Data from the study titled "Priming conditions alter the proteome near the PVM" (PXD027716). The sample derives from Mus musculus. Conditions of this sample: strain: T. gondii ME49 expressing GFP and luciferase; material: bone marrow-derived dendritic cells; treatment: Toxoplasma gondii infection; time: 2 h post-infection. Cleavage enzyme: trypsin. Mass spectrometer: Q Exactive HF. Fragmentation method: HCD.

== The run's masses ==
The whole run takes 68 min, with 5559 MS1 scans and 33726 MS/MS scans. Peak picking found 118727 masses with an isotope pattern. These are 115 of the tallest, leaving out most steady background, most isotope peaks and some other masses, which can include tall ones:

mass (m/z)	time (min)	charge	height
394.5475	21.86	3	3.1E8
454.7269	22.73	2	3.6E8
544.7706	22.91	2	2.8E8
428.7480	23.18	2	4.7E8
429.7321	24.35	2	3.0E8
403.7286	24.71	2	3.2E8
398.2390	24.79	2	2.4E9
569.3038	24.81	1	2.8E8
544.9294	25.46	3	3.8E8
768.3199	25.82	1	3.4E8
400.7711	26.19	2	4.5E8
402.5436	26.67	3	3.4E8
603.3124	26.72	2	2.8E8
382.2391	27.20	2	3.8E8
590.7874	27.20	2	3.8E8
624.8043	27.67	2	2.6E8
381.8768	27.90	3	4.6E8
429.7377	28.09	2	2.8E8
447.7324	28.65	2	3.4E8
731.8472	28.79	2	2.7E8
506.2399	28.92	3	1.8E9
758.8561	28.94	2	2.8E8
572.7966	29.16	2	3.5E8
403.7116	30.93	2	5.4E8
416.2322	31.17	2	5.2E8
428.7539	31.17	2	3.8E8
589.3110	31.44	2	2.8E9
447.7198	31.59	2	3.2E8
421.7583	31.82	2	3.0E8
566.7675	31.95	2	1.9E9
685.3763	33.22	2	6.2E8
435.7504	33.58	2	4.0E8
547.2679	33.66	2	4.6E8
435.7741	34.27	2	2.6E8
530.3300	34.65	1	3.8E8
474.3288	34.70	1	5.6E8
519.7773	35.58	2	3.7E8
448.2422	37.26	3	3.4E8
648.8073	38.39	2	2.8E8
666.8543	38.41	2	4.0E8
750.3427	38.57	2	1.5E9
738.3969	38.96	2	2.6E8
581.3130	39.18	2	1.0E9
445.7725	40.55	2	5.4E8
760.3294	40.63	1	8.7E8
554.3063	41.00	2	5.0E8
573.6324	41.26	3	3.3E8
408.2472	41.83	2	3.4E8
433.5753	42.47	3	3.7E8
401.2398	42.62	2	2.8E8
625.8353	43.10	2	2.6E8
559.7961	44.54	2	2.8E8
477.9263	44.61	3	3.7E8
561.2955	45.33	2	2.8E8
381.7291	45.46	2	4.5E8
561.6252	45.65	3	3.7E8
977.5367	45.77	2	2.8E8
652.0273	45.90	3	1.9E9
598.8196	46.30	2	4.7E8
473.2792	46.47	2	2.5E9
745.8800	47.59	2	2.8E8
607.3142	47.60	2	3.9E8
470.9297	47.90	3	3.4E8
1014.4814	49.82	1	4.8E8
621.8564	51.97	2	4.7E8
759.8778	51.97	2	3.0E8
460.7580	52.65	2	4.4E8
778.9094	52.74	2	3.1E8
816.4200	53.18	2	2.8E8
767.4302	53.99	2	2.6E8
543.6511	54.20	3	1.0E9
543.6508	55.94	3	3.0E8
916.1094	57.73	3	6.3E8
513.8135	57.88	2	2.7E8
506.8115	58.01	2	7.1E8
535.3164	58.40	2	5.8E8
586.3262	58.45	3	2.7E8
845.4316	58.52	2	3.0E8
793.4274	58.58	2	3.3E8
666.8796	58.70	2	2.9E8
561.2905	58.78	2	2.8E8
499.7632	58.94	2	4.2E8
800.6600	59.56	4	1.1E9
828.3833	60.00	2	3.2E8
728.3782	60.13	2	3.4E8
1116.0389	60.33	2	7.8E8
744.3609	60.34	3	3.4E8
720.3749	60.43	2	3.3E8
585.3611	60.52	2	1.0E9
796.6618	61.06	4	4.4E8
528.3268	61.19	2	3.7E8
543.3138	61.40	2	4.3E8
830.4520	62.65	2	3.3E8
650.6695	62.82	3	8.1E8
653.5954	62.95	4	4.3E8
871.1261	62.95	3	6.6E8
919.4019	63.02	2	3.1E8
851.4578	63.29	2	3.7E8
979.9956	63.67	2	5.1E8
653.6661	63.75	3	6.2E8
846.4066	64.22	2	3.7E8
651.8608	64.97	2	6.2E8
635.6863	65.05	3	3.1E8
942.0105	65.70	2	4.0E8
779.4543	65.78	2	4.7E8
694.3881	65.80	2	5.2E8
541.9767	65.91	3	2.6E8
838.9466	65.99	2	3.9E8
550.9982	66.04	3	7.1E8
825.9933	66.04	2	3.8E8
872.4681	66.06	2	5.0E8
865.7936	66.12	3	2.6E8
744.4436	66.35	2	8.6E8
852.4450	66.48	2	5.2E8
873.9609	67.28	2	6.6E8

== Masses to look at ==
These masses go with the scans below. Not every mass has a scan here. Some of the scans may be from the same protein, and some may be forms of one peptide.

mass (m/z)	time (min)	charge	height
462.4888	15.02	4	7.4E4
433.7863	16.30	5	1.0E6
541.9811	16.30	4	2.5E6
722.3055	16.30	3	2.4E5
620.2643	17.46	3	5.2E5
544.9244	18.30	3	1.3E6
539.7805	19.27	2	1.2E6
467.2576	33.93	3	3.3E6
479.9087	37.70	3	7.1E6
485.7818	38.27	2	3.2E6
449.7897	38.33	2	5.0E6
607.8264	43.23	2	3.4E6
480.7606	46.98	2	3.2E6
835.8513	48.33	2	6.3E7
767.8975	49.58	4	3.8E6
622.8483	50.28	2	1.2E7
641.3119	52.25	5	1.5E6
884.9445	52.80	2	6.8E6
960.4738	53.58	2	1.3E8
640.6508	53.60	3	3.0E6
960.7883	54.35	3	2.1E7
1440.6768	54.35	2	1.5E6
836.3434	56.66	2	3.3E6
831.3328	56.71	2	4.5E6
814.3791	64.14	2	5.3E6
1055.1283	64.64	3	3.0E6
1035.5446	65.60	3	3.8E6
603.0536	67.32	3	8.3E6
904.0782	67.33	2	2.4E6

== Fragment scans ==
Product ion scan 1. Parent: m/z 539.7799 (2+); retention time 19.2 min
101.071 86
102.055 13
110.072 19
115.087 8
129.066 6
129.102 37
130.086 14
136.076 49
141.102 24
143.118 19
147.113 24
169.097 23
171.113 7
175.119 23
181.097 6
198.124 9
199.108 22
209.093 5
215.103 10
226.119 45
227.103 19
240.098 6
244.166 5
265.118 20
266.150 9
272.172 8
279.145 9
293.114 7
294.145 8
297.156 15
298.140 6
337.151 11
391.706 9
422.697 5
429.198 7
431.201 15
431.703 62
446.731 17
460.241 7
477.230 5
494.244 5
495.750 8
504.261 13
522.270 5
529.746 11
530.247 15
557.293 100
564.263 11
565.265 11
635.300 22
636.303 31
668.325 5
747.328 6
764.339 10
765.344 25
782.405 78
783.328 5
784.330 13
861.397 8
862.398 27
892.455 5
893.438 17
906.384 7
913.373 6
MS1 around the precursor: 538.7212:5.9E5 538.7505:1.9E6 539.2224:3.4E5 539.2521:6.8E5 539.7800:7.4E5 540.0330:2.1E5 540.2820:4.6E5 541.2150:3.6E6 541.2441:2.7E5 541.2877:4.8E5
Assignments:
y1 +K	147.113
y4 +PSE	460.241
y5 +P	557.293
y7 +PQ	782.405
y7^2+	391.706
y9^2+ +PQ	504.261
b2 +AP	169.097
b3 +Q	297.156
b5 +PQ	522.270
y1-H2O	129.102
y1-NH3	130.086
y6-NH3	668.325
y8-H2O	892.455
y8-NH3	893.438
y8-H2O^2+	446.731
y9-NH3^2+	495.750
a2	141.102
int PQPPSE	636.303
imm Q	101.071
imm E	102.055
Top hit: APQPQPPSEK (firm)
Source protein: Conserved oligomeric Golgi complex subunit 1 (Cog1, Q9Z160)

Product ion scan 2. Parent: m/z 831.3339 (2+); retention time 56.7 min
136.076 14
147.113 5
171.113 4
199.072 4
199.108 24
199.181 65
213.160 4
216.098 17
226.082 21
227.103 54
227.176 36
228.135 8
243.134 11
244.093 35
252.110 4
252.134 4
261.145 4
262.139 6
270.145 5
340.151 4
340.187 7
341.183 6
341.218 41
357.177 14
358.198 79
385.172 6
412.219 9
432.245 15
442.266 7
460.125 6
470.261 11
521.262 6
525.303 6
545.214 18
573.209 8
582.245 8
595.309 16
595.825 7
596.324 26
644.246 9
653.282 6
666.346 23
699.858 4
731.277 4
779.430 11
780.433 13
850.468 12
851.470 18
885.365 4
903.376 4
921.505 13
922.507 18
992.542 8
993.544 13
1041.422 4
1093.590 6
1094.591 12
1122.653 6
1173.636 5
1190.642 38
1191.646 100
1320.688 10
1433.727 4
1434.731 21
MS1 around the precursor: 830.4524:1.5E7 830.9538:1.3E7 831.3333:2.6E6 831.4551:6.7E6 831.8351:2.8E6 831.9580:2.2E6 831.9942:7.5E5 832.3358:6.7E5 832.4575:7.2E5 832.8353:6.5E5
Assignments:
y2 +EI	261.145
y3 +P	358.198
y4 +Y	521.262
b2 +NH	252.110
b4 +C[+47.9847]G	460.125
b5 +I	573.209
b6 +A	644.246
b7 +S	731.277
y2-H2O	243.134
y3-H2O	340.187
a5	545.214
imm Y	136.076
Top hit: NHC[+47.9847]GIASYC[+57.0215]SYPEI (good)
Source protein: Cathepsin S (Ctss, O70370)

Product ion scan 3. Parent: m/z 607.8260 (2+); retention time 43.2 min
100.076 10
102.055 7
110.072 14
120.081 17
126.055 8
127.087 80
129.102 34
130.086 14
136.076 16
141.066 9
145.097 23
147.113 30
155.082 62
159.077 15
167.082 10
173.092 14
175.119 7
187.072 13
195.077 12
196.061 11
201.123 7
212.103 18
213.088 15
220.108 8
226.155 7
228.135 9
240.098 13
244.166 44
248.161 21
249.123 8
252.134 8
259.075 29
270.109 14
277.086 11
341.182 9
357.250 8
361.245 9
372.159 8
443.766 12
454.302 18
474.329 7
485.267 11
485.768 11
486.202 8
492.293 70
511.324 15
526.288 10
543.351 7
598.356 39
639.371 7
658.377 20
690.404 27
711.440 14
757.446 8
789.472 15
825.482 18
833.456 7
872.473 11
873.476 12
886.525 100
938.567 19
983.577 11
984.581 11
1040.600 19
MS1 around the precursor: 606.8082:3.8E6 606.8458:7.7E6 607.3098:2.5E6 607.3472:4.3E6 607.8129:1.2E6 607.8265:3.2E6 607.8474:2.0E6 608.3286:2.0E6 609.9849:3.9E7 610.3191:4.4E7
Assignments:
y1 +K	147.113
y3 +PL	357.250
y4 +P	454.302
y5 +G	511.324
y6 +S	598.356
y7 +I	711.440
y8 +N	825.482
y9 +L	938.567
b2 +EM[+15.9949]	277.086
y1-H2O	129.102
y1-NH3	130.086
b2-CH4SO	213.088
b2-H2O	259.075
b3-H2O	372.159
b4-H2O	486.202
a1	102.055
int GPP	252.134
Top hit: EM[+15.9949]LNISGPPLK (good)
Source protein: Cytosol aminopeptidase (Lap3, Q9CPY7)

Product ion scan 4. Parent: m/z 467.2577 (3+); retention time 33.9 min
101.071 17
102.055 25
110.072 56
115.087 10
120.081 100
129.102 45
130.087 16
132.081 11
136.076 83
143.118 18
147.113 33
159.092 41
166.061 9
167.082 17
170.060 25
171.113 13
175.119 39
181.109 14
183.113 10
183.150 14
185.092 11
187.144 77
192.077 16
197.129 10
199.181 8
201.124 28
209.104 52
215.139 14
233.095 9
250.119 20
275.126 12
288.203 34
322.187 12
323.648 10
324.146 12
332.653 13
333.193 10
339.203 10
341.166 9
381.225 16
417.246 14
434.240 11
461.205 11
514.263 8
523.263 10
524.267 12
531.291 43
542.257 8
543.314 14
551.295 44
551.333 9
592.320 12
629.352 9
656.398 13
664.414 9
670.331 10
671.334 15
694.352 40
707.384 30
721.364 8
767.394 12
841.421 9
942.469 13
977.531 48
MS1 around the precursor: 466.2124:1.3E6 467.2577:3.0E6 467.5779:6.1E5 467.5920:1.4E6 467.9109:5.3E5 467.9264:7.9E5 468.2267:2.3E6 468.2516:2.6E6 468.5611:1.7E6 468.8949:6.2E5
Assignments:
y1 +K	147.113
y6	767.394
y8 +PI	977.531
b2 +TL	215.139
y1-H2O	129.102
y1-NH3	130.087
b2-H2O	197.129
a2	187.144
int LAH	322.187
imm Q	101.071
imm E	102.055
imm H	110.072
imm Y	136.076
Top hit: TLAHPISQEYLK (good)
Source protein: Conserved oligomeric Golgi complex subunit 1 (Cog1, Q9Z160)

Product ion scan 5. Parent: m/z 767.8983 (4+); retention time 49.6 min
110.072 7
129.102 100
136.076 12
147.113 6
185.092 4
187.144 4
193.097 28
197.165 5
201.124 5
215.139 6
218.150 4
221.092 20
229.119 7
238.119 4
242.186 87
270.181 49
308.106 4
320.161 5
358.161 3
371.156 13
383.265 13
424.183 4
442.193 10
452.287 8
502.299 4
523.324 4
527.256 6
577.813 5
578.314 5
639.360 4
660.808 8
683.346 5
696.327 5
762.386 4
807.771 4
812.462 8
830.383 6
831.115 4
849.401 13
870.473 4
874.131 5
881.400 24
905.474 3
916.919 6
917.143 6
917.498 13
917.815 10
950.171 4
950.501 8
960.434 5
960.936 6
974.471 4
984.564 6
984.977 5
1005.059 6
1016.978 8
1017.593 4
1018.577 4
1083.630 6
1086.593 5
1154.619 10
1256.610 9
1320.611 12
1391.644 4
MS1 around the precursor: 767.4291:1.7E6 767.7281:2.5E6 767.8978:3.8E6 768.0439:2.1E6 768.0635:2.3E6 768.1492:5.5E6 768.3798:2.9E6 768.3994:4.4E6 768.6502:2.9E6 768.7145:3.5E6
Assignments:
y1 +K	147.113
y5	502.299
y6 +H	639.360
y9 +FVV	984.564
y10 +V	1083.630
y17^2+	917.498
y23^3+	831.115
y24^3+ +E	874.131
y25^3+ +E	917.143
y26^3+ +V	950.171
b2 +GY	221.092
b3 +V	320.161
y1-H2O	129.102
a2	193.097
int VEE	358.161
imm H	110.072
imm Y	136.076
y26^3+ isotope	950.501
Top hit: GYVEEATLEDKPSQTSHIVFVVHGIGQK (good)
Source protein: Phospholipase DDHD1 (Ddhd1, Q80YA3)

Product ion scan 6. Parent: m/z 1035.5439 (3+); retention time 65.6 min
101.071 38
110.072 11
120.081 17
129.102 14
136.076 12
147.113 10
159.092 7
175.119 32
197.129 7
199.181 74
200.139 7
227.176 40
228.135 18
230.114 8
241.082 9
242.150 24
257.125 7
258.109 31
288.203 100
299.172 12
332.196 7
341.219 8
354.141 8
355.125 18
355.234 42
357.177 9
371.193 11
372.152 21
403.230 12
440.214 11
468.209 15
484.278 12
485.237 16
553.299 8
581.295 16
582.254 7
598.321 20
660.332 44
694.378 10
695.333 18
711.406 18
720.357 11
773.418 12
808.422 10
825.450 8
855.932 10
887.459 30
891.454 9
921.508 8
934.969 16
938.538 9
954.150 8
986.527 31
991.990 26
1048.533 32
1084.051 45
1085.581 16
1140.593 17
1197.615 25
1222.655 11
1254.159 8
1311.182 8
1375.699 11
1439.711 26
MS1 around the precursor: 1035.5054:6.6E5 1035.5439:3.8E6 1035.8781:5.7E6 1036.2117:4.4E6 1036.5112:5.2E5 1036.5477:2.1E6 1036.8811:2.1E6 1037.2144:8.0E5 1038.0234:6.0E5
Assignments: -
Top hit: unassigned

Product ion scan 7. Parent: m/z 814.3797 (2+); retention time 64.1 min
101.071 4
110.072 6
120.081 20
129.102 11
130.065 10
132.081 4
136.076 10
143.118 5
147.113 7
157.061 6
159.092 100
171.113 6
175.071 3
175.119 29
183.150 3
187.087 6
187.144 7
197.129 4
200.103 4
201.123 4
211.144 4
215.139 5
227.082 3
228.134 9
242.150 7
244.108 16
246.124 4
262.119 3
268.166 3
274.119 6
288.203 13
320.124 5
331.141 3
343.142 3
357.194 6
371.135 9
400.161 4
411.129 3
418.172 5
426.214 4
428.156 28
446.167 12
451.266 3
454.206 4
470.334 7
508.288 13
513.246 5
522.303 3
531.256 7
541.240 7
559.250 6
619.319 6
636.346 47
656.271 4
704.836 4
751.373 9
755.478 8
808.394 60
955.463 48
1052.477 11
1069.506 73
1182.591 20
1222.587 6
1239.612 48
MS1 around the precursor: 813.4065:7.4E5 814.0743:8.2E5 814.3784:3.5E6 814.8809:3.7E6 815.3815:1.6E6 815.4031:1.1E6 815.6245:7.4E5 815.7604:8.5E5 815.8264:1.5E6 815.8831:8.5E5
Assignments:
y1 +R	175.119
y2 +I	288.203
y3 +Y	451.266
y4 +G	508.288
y5 +Q	636.346
y6 +D	751.373
y7 +G	808.394
y8 +F	955.463
y9 +N	1069.506
y10 +L	1182.591
y11 +G	1239.612
b4	446.167
b5 +L	559.250
y5-NH3	619.319
y9-NH3	1052.477
y11-NH3	1222.587
y12-NH3^2+	704.836
b3-H2O	371.135
b4-H2O	428.156
b5-H2O	541.240
b6-NH3	656.271
a2	175.071
a4	418.172
a5	531.256
int GL-CO	143.118
int GL	171.113
int LN	228.134
int WG	244.108
int SW-CO	246.124
int NF	262.119
int SW	274.119
int FGD	320.124
int SWG	331.141
int WGL	357.194
imm Q	101.071
imm F	120.081
imm Y	136.076
imm W	159.092
Top hit: N[+0.9840]SWGLNFGDQGYIR (firm)
Source protein: Cathepsin S (Ctss, O70370)

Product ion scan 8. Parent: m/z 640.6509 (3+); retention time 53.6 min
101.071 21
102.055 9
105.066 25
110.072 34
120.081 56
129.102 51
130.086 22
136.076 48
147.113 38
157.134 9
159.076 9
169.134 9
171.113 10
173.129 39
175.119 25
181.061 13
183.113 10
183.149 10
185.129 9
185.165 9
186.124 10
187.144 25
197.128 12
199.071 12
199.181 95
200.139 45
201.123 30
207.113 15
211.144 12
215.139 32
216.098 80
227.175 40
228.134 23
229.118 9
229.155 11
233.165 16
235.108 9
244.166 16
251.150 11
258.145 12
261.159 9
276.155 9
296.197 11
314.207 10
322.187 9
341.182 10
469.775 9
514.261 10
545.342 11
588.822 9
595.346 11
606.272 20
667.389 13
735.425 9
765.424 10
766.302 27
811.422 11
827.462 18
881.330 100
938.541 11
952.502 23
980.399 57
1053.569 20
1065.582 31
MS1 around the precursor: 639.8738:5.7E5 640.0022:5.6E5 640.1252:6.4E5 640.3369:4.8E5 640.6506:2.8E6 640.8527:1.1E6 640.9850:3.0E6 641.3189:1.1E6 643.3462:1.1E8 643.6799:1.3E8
Assignments:
y1 +K	147.113
y2 +E	276.155
y5 +SNE	606.272
y6 +C[+57.0215]	766.302
y7 +D	881.330
y8 +V	980.399
b2 +LI	227.175
b3 +S	314.207
b8	827.462
y1-H2O	129.102
y1-NH3	130.086
y2-H2O	258.145
b3-H2O	296.197
a2	199.181
imm Q	101.071
imm E	102.055
Top hit: LISLSAQNLVDC[+57.0215]SNEEK (firm)
Source protein: Cathepsin S (Ctss, O70370)

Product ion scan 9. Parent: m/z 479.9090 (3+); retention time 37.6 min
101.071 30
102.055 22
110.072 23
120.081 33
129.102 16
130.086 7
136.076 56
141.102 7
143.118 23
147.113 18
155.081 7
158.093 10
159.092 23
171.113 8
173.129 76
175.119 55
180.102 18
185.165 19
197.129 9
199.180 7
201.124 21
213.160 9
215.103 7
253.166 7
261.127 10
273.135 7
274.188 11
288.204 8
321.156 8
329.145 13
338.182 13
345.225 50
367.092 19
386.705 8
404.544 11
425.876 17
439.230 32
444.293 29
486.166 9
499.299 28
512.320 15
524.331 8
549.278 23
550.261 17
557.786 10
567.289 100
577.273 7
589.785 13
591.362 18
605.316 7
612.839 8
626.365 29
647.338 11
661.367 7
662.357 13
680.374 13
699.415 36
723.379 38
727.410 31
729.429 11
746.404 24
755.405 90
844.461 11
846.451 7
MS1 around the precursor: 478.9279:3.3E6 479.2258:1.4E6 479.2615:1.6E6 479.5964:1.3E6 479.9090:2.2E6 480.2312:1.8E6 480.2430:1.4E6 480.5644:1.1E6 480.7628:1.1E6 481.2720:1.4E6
Assignments: -
Top hit: unassigned

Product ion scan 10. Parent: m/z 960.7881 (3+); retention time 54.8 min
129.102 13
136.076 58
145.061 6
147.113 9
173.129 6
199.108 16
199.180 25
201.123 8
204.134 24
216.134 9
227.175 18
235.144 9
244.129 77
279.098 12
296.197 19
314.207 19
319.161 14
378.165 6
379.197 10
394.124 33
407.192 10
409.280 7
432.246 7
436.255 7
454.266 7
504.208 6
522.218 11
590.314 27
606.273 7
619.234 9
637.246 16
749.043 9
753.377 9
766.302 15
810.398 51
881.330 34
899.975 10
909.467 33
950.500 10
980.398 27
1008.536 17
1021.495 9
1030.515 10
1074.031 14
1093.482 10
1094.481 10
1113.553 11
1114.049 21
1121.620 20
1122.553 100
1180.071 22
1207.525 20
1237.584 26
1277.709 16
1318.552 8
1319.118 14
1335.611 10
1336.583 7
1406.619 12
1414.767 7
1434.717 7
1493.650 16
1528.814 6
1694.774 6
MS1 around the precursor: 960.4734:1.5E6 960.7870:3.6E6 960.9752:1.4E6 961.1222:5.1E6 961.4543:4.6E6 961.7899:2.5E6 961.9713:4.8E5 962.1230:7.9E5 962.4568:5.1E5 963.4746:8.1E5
Assignments:
y1 +K	147.113
y2 +G	204.134
y3 +D	319.161
y4 +L	432.246
y6 +GT	590.314
y7 +Y	753.377
y8 +G	810.398
y9 +V	909.467
y10 +V	1008.536
y11 +L	1121.620
y13 +GV	1277.709
y14 +H	1414.767
y15 +N	1528.814
y18^2+ +GNV	899.975
y19^2+ +T	950.500
y20^2+ +C[+57.0215]	1030.515
y21^2+ +S	1074.031
y22^2+ +P	1122.553
y23^2+ +D	1180.071
y24^2+ +D	1237.584
y25^2+ +Y	1319.118
b2 +SG	145.061
b3 +V	244.129
b4 +Y	407.192
b5 +D	522.218
b6 +D	637.246
y1-H2O	129.102
y22-H2O^2+	1113.553
y22-NH3^2+	1114.049
b5-H2O	504.208
b6-H2O	619.234
a3	216.134
a4	379.197
int YD	279.098
int VYD	378.165
int YDD	394.124
imm Y	136.076
Top hit: SGVYDDPSC[+57.0215]TGNVNHGVLVVGYGTLDGK (firm)
Source protein: Cathepsin S (Ctss, O70370)

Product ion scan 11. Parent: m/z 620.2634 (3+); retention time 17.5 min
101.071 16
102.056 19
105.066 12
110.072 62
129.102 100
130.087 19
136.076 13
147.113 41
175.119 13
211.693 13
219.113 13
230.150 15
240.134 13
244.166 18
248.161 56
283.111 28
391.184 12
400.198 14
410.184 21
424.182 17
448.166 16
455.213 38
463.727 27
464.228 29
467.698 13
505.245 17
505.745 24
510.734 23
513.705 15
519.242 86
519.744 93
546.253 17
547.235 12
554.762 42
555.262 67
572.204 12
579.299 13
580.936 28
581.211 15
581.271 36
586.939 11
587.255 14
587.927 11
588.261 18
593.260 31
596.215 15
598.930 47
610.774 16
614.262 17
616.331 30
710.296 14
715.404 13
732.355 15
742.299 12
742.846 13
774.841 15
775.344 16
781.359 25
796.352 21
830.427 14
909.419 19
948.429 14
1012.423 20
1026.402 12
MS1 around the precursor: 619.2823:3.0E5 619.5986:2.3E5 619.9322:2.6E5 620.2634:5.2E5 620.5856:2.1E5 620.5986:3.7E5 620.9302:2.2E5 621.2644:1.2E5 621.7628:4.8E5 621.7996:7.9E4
Assignments:
y1 +K	147.113
y2 +T	248.161
y7	796.352
y9 +SE	1012.423
y13^2+	774.841
b3 +M[+15.9949]YH	448.166
b4 +V	547.235
b5 +Y	710.296
b6^2+ +H	424.182
b7^2+ +S	467.698
y1-H2O	129.102
y1-NH3	130.087
y2-H2O	230.150
y7-CH4SO	732.355
y9-CH4SO	948.429
y13-CH4SO^2+	742.846
a2	283.111
a4	519.242
precursor-CH4SO^3+	598.930
precursor-H2O^3+	614.262
int YHV	400.198
imm E	102.056
imm H	110.072
imm Y	136.076
y13^2+ isotope	775.344
Top hit: M[+15.9949]YHVYHSESM[+15.9949]NAETK (firm)
Source protein: Rho GTPase activating protein 4 (Arhgap4, B1AUY3)

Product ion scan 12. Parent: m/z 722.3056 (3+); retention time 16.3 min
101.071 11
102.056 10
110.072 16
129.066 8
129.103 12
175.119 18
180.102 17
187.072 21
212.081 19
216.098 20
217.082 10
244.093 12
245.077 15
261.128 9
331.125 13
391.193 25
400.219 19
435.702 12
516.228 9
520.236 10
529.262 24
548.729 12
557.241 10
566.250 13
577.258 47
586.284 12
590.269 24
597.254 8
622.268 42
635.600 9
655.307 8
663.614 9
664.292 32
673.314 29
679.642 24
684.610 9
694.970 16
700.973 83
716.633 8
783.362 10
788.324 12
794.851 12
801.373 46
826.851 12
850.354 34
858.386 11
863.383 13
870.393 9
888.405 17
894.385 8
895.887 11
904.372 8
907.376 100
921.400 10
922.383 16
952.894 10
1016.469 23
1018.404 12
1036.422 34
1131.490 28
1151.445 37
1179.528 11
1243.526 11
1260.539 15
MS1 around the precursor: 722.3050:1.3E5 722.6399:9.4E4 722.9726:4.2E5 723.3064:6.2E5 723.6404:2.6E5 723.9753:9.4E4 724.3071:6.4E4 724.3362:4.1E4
Assignments:
y1 +R	175.119
y6	788.324
y8^2+ +DK	516.228
y10 +PD	1243.526
y10^2+	622.268
y14^2+	826.851
y15^3+ +H	597.254
y16^2+ +D	952.894
y16^3+	635.600
y17^3+ +M[+15.9949]	684.610
b2 +LM[+15.9949]	261.128
b8	922.383
y10-CH4SO	1179.528
y10-CH4SO^2+	590.269
y14-CH4SO^2+	794.851
b8-CH4SO	858.386
b8-H2O	904.372
a8	894.385
precursor-CH4SO^3+	700.973
precursor-NH3^3+	716.633
imm Q	101.071
imm H	110.072
Top hit: LM[+15.9949]DHGQSHPDDKDM[+15.9949]YSTR (good)
Source protein: MICOS complex subunit Mic27 (Apool, Q78IK4)

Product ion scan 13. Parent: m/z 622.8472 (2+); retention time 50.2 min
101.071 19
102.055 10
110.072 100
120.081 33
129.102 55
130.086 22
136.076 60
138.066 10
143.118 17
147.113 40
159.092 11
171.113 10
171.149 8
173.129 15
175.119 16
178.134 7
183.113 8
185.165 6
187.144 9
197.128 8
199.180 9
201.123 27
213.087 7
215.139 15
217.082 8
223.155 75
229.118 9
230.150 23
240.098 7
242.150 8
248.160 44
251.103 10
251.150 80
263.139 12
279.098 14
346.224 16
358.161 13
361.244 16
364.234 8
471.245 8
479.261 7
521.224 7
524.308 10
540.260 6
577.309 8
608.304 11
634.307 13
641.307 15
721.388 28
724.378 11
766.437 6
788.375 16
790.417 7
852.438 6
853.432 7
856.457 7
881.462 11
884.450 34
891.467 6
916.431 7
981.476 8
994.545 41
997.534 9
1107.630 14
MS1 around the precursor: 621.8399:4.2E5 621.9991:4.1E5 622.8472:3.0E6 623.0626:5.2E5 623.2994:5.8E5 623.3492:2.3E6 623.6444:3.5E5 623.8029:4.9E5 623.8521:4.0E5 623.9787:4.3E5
Assignments:
y1 +K	147.113
y2 +T	248.160
y3 +I	361.244
y4 +Y	524.308
y6 +EL	766.437
y7 +D	881.462
y8 +L	994.545
y9 +L	1107.630
b2 +HL	251.150
b3 +L	364.234
b4 +D	479.261
b5 +E	608.304
b6 +L	721.388
b7 +Y	884.450
b8 +I	997.534
y1-H2O	129.102
y1-NH3	130.086
y2-H2O	230.150
b3-H2O	346.224
a2	223.155
a7	856.457
int IT-CO	187.144
int IT-H2O	197.128
int LD-CO	201.123
int IT	215.139
int LD	229.118
int LDE	358.161
int LLDE	471.245
int DELY	521.224
imm E	102.055
imm H	110.072
imm Y	136.076
Top hit: HLLDELYITK (firm)
Source protein: Phospholipase DDHD1 (Ddhd1, Q80YA3)

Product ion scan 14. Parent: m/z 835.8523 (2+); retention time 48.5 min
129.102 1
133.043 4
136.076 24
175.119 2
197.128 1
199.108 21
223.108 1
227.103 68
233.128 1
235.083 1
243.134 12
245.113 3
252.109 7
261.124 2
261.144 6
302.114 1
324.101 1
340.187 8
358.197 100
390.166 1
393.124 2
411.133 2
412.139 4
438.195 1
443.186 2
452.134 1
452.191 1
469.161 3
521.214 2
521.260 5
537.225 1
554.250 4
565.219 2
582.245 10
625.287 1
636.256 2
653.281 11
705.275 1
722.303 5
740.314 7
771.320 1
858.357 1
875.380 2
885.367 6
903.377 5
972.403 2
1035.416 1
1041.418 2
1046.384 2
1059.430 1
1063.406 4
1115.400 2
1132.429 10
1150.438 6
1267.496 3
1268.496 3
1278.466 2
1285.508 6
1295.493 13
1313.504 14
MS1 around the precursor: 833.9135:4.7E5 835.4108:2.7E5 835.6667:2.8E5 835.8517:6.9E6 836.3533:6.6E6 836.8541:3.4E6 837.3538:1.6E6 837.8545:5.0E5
Against scan 2, this peptide measures about 9.04 Da heavier. The peaks in common include scan 2's b2, y2, y3 and y4. Moved by the same mass: scan 2's b4 to 469.161, b5 to 582.245, b6 to 653.281, b7 to 740.314.
Assignments:
y2 +EI	261.144
y3 +P	358.197
y4 +Y	521.260
b2 +NH	252.109
b3 +C[+57.0215]	412.139
b4 +G	469.161
b5 +I	582.245
b6 +A	653.281
b7 +S	740.314
b8 +Y	903.377
b8^2+	452.191
b9 +C[+57.0215]	1063.406
b10 +S	1150.438
b11 +Y	1313.504
y2-H2O	243.134
y3-H2O	340.187
b2-NH3	235.083
b4-NH3	452.134
b5-NH3	565.219
b6-NH3	636.256
b7-H2O	722.303
b8-H2O	885.367
b8-H2O^2+	443.186
b9-NH3	1046.384
b10-H2O	1132.429
b11-H2O	1295.493
a5	554.250
a6	625.287
a8	875.380
a9	1035.416
a11	1285.508
int PE-CO	199.108
int PE	227.103
int YP-CO	233.128
int YP	261.124
int YC[+57.0215]	324.101
int YPE	390.166
int SYC[+57.0215]-H2O	393.124
int SYC[+57.0215]	411.133
imm C(cam)	133.043
imm Y	136.076
Top hit: NHC[+57.0215]GIASYC[+57.0215]SYPEI (firm)
Source protein: Cathepsin S (Ctss, O70370)

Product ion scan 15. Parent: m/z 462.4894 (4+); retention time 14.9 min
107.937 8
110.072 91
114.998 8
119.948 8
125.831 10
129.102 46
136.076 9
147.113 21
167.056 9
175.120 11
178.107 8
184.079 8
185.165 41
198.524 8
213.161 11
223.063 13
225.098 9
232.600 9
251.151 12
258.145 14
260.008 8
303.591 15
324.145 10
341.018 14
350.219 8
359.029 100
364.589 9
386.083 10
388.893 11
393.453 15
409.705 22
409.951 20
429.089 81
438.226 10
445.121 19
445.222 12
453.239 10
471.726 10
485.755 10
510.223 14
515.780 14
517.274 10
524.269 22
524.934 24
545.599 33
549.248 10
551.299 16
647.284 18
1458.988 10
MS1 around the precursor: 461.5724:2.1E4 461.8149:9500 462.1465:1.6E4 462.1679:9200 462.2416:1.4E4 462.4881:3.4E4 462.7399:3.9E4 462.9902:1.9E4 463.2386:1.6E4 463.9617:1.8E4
Assignments:
y1 +K	147.113
y4 +SM[+15.9949]E	510.223
y5 +H	647.284
y5^2+	324.145
y14^3+	545.599
b2 +VL	213.161
b3 +H	350.219
b9^2+	515.780
b10^2+ +A	551.299
y1-H2O	129.102
y2-H2O	258.145
a2	185.165
imm H	110.072
Top hit: VLHQRPNANAVHSM[+15.9949]EK (good)
Source protein: Histone deacetylase 4 (Hdac4, Q6NZM9)

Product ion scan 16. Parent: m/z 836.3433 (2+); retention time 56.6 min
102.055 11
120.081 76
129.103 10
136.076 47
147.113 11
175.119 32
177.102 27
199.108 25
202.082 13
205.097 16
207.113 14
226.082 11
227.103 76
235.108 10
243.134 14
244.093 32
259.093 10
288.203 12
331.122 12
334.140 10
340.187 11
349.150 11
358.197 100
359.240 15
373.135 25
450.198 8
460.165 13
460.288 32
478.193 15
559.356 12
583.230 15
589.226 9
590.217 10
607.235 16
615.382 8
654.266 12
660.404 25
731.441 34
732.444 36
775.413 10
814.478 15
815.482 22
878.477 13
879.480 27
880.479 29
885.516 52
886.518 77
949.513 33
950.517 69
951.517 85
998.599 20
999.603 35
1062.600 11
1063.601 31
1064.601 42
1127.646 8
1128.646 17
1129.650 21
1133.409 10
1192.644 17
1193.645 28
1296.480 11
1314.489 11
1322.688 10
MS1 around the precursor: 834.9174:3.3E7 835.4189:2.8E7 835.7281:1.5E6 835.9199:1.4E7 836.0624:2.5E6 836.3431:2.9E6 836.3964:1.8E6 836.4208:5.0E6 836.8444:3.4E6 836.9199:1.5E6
Against scan 14, the neutral mass is about 0.98 Da heavier. The peaks in common include scan 14's y3. Shifted by that mass: that scan's b5 to 583.230, b6 to 654.266, b11 to 1314.489.
Assignments:
y3 +PEI	358.197
b5	583.230
b6 +A	654.266
b11	1314.489
y2-H2O	243.134
y3-H2O	340.187
b10-H2O	1133.409
b11-H2O	1296.480
imm E	102.055
imm Y	136.076
Top hit: N[+0.9840]HC[+57.0215]GIASYC[+57.0215]SYPEI (tentative)
Source protein: Cathepsin S (Ctss, O70370), if the peptide is right

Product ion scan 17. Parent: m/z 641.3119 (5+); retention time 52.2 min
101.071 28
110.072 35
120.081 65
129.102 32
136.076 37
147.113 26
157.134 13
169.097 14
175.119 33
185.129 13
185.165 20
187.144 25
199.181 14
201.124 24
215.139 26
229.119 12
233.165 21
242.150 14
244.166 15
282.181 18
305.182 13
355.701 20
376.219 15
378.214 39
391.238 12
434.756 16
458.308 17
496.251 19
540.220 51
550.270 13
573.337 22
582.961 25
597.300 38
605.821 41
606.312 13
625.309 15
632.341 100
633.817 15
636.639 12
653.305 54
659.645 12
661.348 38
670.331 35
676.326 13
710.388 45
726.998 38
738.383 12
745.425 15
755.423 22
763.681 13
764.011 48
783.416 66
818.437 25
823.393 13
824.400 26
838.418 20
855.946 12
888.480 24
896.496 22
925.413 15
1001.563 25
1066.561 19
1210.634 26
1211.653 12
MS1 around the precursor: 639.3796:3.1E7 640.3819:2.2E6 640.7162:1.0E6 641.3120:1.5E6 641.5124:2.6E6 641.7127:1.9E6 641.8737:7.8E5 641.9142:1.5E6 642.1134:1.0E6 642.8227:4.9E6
Assignments:
y1 +R	175.119
y4 +VLA	458.308
y5 +D	573.337
y6 +H	710.388
y6^2+	355.701
y11	1210.634
y11^2+	605.821
y13^2+ +HQ	738.383
y15^2+ +GD	824.400
y16^3+ +V	582.961
y18^3+ +DD	659.645
y20^3+ +SD	726.998
b6	670.331
b7 +L	783.416
b8 +L	896.496
b6-NH3	653.305
a2	233.165
a7	755.423
int LA-CO	157.134
int LA	185.129
int QL	242.150
imm Q	101.071
imm H	110.072
imm F	120.081
Top hit: LFGHSQLLQSDDDVGDHQPFANAHDVLAR (good)
Source protein: Transmembrane protein 9B (Tmem9b, Q9JJR8)

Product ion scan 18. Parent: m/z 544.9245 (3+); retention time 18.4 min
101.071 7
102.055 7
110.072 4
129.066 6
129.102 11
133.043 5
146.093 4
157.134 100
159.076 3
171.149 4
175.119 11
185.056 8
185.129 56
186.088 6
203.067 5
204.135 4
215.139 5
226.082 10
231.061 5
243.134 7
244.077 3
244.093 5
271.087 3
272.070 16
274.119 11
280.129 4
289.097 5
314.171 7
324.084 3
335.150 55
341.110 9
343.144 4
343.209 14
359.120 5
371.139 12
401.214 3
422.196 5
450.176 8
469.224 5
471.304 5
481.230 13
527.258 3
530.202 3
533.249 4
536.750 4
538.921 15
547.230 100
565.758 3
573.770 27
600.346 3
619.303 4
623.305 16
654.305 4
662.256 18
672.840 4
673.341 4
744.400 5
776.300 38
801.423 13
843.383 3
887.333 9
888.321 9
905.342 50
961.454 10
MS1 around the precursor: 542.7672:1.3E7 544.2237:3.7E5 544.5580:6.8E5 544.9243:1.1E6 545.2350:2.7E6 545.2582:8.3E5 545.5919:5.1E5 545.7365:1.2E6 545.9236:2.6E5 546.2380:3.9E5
Assignments:
y1 +R	175.119
y3 +PA	343.209
y4 +K	471.304
y5 +E	600.346
y7 +GS	744.400
y8 +G	801.423
y8^2+	401.214
y9 +C[+57.0215]	961.454
y9^2+	481.230
y11^2+ +GQ	573.770
y12^2+ +V	623.305
y13^2+ +V	672.840
b2 +QC[+57.0215]	289.097
y10-NH3^2+	536.750
b2-H2O	271.087
b2-NH3	272.070
b3-NH3	371.139
b4-H2O	469.224
b6-H2O	654.305
a1	101.071
precursor-H2O^3+	538.921
imm E	102.055
imm C(cam)	133.043
y13^2+ isotope	673.341
Top hit: QC[+57.0215]VVGQC[+57.0215]GGSEKPAR (firm)
Source protein: Conserved oligomeric Golgi complex subunit 1 (Cog1, Q9Z160)

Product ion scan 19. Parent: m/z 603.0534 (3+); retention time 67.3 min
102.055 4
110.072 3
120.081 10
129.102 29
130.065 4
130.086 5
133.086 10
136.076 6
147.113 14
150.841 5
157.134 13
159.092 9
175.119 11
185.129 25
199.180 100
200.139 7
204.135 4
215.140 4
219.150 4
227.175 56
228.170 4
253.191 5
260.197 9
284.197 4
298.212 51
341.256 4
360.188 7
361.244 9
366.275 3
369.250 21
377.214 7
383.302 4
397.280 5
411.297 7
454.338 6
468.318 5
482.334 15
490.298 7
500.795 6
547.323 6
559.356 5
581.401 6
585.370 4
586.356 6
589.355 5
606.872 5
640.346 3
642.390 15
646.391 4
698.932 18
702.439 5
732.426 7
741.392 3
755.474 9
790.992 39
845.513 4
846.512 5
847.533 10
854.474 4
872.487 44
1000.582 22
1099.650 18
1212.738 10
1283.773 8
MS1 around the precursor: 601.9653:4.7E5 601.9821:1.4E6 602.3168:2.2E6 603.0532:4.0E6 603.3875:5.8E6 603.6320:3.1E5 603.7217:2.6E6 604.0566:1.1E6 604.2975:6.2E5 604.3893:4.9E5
Assignments:
y1 +K	147.113
y2 +L	260.197
y3 +T	361.244
y4 +W	547.323
y5 +V	646.391
y7 +PE	872.487
y8 +K	1000.582
y8^2+	500.795
y9 +V	1099.650
y10 +L	1212.738
y10^2+	606.872
y11 +A	1283.773
y11^2+	642.390
y12^2+ +L	698.932
y13^2+ +L	755.474
y14^2+ +A	790.992
y15^2+ +L	847.533
b2 +LL	227.175
b3 +A	298.212
b4 +L	411.297
y1-H2O	129.102
y1-NH3	130.086
y7-H2O	854.474
a2	199.180
a4	383.302
int LA-CO	157.134
int LA	185.129
int TL	215.140
int VK	228.170
int ALV	284.197
int LVK	341.256
int ALLA	369.250
int LALV	397.280
imm E	102.055
imm W	159.092
Top hit: LLALLALVKPEVWTLK (firm)
Source protein: Proteasome activator complex subunit 2 (Psme2, P97372)

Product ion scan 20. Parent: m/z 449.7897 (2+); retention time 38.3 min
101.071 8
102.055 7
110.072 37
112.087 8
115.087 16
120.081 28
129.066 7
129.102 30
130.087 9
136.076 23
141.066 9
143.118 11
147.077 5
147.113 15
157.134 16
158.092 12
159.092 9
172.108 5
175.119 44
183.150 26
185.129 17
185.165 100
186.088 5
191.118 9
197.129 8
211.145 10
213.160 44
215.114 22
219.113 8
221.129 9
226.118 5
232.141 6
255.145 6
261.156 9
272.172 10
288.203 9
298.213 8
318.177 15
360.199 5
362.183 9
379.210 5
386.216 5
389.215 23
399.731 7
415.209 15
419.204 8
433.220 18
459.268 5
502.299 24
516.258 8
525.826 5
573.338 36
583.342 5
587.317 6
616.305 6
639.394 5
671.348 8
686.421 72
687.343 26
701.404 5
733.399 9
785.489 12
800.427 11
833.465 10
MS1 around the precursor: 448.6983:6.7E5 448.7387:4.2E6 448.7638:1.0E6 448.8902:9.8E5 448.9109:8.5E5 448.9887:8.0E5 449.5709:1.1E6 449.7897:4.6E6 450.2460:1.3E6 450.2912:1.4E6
Assignments:
y1 +K	147.113
y5	502.299
y6 +A	573.338
y7 +I	686.421
b2 +VL	213.160
y1-H2O	129.102
y1-NH3	130.087
a2	185.165
int LIA	298.213
Top hit: VLIANGALK (firm)
Source protein: ATP-binding cassette sub-family A member 6 (Abca6, Q8K441)

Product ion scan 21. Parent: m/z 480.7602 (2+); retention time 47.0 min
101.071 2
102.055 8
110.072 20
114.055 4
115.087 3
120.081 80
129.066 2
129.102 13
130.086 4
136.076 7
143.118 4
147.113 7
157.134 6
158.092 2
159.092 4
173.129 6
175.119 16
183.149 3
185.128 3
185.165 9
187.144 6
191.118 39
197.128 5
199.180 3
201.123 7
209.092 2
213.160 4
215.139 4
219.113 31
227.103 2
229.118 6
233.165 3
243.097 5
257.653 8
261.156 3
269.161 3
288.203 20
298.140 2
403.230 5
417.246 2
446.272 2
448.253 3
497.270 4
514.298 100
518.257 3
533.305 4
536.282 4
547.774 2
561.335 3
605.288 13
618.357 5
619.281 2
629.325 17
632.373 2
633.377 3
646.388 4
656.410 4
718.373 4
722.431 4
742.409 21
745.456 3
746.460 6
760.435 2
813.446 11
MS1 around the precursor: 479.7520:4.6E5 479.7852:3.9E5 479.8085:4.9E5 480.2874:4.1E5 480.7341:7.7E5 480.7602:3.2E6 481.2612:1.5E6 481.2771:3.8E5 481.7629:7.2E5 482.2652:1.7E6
Assignments:
y1 +R	175.119
y2 +L	288.203
y3 +E	417.246
y4 +P	514.298
y4^2+	257.653
y5 +D	629.325
y6 +I	742.409
y7 +A	813.446
b2 +FA	219.113
y1-NH3	158.092
y4-NH3	497.270
a2	191.118
int AI-CO	157.134
int AI	185.128
int ID-CO	201.123
int PE-H2O	209.092
int PE	227.103
int ID	229.118
imm E	102.055
imm F	120.081
Top hit: FAIDPELR (firm)
Source protein: Hormone-sensitive lipase (Lipe, P54310)

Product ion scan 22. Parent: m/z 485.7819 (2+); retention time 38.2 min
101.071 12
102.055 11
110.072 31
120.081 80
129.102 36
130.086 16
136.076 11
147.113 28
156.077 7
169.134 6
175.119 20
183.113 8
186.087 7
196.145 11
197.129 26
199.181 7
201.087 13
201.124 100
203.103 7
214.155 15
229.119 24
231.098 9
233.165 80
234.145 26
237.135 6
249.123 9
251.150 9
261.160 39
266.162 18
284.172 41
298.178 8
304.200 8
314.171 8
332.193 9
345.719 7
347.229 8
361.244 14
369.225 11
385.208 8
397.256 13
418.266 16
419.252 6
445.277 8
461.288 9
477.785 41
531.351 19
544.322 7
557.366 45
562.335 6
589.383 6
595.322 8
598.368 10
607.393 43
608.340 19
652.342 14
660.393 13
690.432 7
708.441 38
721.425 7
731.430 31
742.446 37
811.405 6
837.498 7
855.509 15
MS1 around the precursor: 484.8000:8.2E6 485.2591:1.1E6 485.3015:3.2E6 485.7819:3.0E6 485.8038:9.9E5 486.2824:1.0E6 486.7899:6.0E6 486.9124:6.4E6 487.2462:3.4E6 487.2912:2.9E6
Assignments:
y1 +K	147.113
y3 +TL	361.244
y5 +PV	557.366
y7 +GQ	742.446
b2 +DL	229.119
y1-H2O	129.102
y1-NH3	130.086
a2	201.124
int PVT	298.178
imm Q	101.071
Top hit: DLGQPVTLK (good)
Source protein: Hormone-sensitive lipase (Lipe, P54310)
Likely interfering peptide: IFTPLLHK (2+, m/z 484.80): b2 261.160, y2 284.172, y3 397.256, y5 607.393, y6 708.441, y7 855.509

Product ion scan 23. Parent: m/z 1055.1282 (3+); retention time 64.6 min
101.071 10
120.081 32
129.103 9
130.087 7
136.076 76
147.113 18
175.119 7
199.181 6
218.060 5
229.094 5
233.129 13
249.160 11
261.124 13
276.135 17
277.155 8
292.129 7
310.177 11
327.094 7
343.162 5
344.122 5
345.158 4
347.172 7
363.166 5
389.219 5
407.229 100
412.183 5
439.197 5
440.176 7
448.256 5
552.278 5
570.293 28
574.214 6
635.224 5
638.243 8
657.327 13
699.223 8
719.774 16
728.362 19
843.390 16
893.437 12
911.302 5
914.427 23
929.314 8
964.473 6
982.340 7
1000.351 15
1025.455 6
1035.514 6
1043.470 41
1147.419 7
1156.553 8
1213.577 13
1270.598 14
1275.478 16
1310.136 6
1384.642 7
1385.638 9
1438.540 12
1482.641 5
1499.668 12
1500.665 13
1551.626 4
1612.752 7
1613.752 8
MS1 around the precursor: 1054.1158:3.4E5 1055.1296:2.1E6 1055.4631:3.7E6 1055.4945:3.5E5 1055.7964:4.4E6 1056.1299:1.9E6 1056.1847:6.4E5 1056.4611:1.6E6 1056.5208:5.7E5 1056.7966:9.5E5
Assignments:
y1 +K	147.113
y2 +Y	310.177
y3 +P	407.229
y4 +Y	570.293
y5 +S	657.327
y6 +A	728.362
y7 +D	843.390
y8 +A	914.427
y9 +E	1043.470
y10 +I	1156.553
y11 +G	1213.577
y12 +G	1270.598
y13 +N	1384.642
y14 +D	1499.668
y15 +I	1612.752
b2 +GC[+57.0215]	218.060
b7	699.223
b9 +TE	929.314
b10 +A	1000.351
b11 +F	1147.419
b12 +Q	1275.478
b13 +Y	1438.540
b14 +I	1551.626
y1-H2O	129.103
y1-NH3	130.087
y3-H2O	389.219
y4-H2O	552.278
y9-H2O	1025.455
y14-NH3	1482.641
b7-CH4SO	635.224
b9-H2O	911.302
b10-H2O	982.340
int NGG	229.094
int YP-CO	233.129
int YI-CO	249.160
int YP	261.124
int FQ	276.135
int YI	277.155
int QY	292.129
int IDN	343.162
int DNGG	344.122
int AFQ	347.172
int FQY	439.197
imm Q	101.071
imm F	120.081
imm Y	136.076
y13 isotope	1385.638
y14 isotope	1500.665
y15 isotope	1613.752
Top hit: GC[+57.0215]GGGYM[+15.9949]TEAFQYIIDNGGIEADASYPYK (firm)
Source protein: Cathepsin S (Ctss, O70370)

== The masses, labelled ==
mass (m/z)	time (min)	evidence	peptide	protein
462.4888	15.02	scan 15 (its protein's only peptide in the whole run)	VLHQRPNANAVHSM[+15.9949]EK	Hdac4 (rests on one peptide)
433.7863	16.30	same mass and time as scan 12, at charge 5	LM[+15.9949]DHGQSHPDDKDM[+15.9949]YSTR	Apool
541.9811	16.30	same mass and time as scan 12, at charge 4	LM[+15.9949]DHGQSHPDDKDM[+15.9949]YSTR	Apool
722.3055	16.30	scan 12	LM[+15.9949]DHGQSHPDDKDM[+15.9949]YSTR	Apool
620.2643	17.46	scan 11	M[+15.9949]YHVYHSESM[+15.9949]NAETK	Arhgap4
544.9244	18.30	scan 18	QC[+57.0215]VVGQC[+57.0215]GGSEKPAR	Cog1
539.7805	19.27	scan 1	APQPQPPSEK	Cog1
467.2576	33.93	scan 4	TLAHPISQEYLK	Cog1
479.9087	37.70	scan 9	unknown	-
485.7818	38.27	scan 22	DLGQPVTLK	Lipe
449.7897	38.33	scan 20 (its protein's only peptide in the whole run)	VLIANGALK	Abca6 (rests on one peptide)
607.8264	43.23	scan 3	EM[+15.9949]LNISGPPLK	Lap3
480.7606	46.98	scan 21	FAIDPELR	Lipe
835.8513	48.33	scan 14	NHC[+57.0215]GIASYC[+57.0215]SYPEI	Ctss
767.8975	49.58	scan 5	GYVEEATLEDKPSQTSHIVFVVHGIGQK	Ddhd1
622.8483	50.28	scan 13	HLLDELYITK	Ddhd1
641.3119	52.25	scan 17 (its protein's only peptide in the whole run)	LFGHSQLLQSDDDVGDHQPFANAHDVLAR	Tmem9b (rests on one peptide)
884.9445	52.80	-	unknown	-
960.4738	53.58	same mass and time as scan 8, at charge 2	LISLSAQNLVDC[+57.0215]SNEEK	Ctss
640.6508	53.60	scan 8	LISLSAQNLVDC[+57.0215]SNEEK	Ctss
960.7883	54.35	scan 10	SGVYDDPSC[+57.0215]TGNVNHGVLVVGYGTLDGK	Ctss
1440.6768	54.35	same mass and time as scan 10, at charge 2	SGVYDDPSC[+57.0215]TGNVNHGVLVVGYGTLDGK	Ctss
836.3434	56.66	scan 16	N[+0.9840]HC[+57.0215]GIASYC[+57.0215]SYPEI (uncertain)	Ctss, if the peptide is right
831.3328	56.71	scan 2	NHC[+47.9847]GIASYC[+57.0215]SYPEI	Ctss
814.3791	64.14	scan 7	N[+0.9840]SWGLNFGDQGYIR	Ctss
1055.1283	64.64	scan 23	GC[+57.0215]GGGYM[+15.9949]TEAFQYIIDNGGIEADASYPYK	Ctss
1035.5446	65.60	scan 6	unknown	-
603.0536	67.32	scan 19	LLALLALVKPEVWTLK	Psme2
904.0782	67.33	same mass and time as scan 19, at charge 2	LLALLALVKPEVWTLK	Psme2

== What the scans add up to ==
- Scans 1, 4 and 18: 3 peptides of Conserved oligomeric Golgi complex subunit 1 (Cog1, Q9Z160). These scans cover residues 103-112, 336-347 and 628-642 of its 980 residues.
- Scans 2, 7, 8, 10, 14 and 23: 5 peptides of Cathepsin S (Ctss, O70370). These scans cover residues 167-183, 188-216, 273-300, 307-320 and 327-340 of its 340 residues. Scan 16 may belong here too.
- Scans 5 and 13: 2 peptides of Phospholipase DDHD1 (Ddhd1, Q80YA3). These scans cover residues 38-65 and 225-234 of its 547 residues.
- Scans 21 and 22: 2 peptides of Hormone-sensitive lipase (Lipe, P54310). These scans cover residues 215-222 and 709-717 of its 759 residues.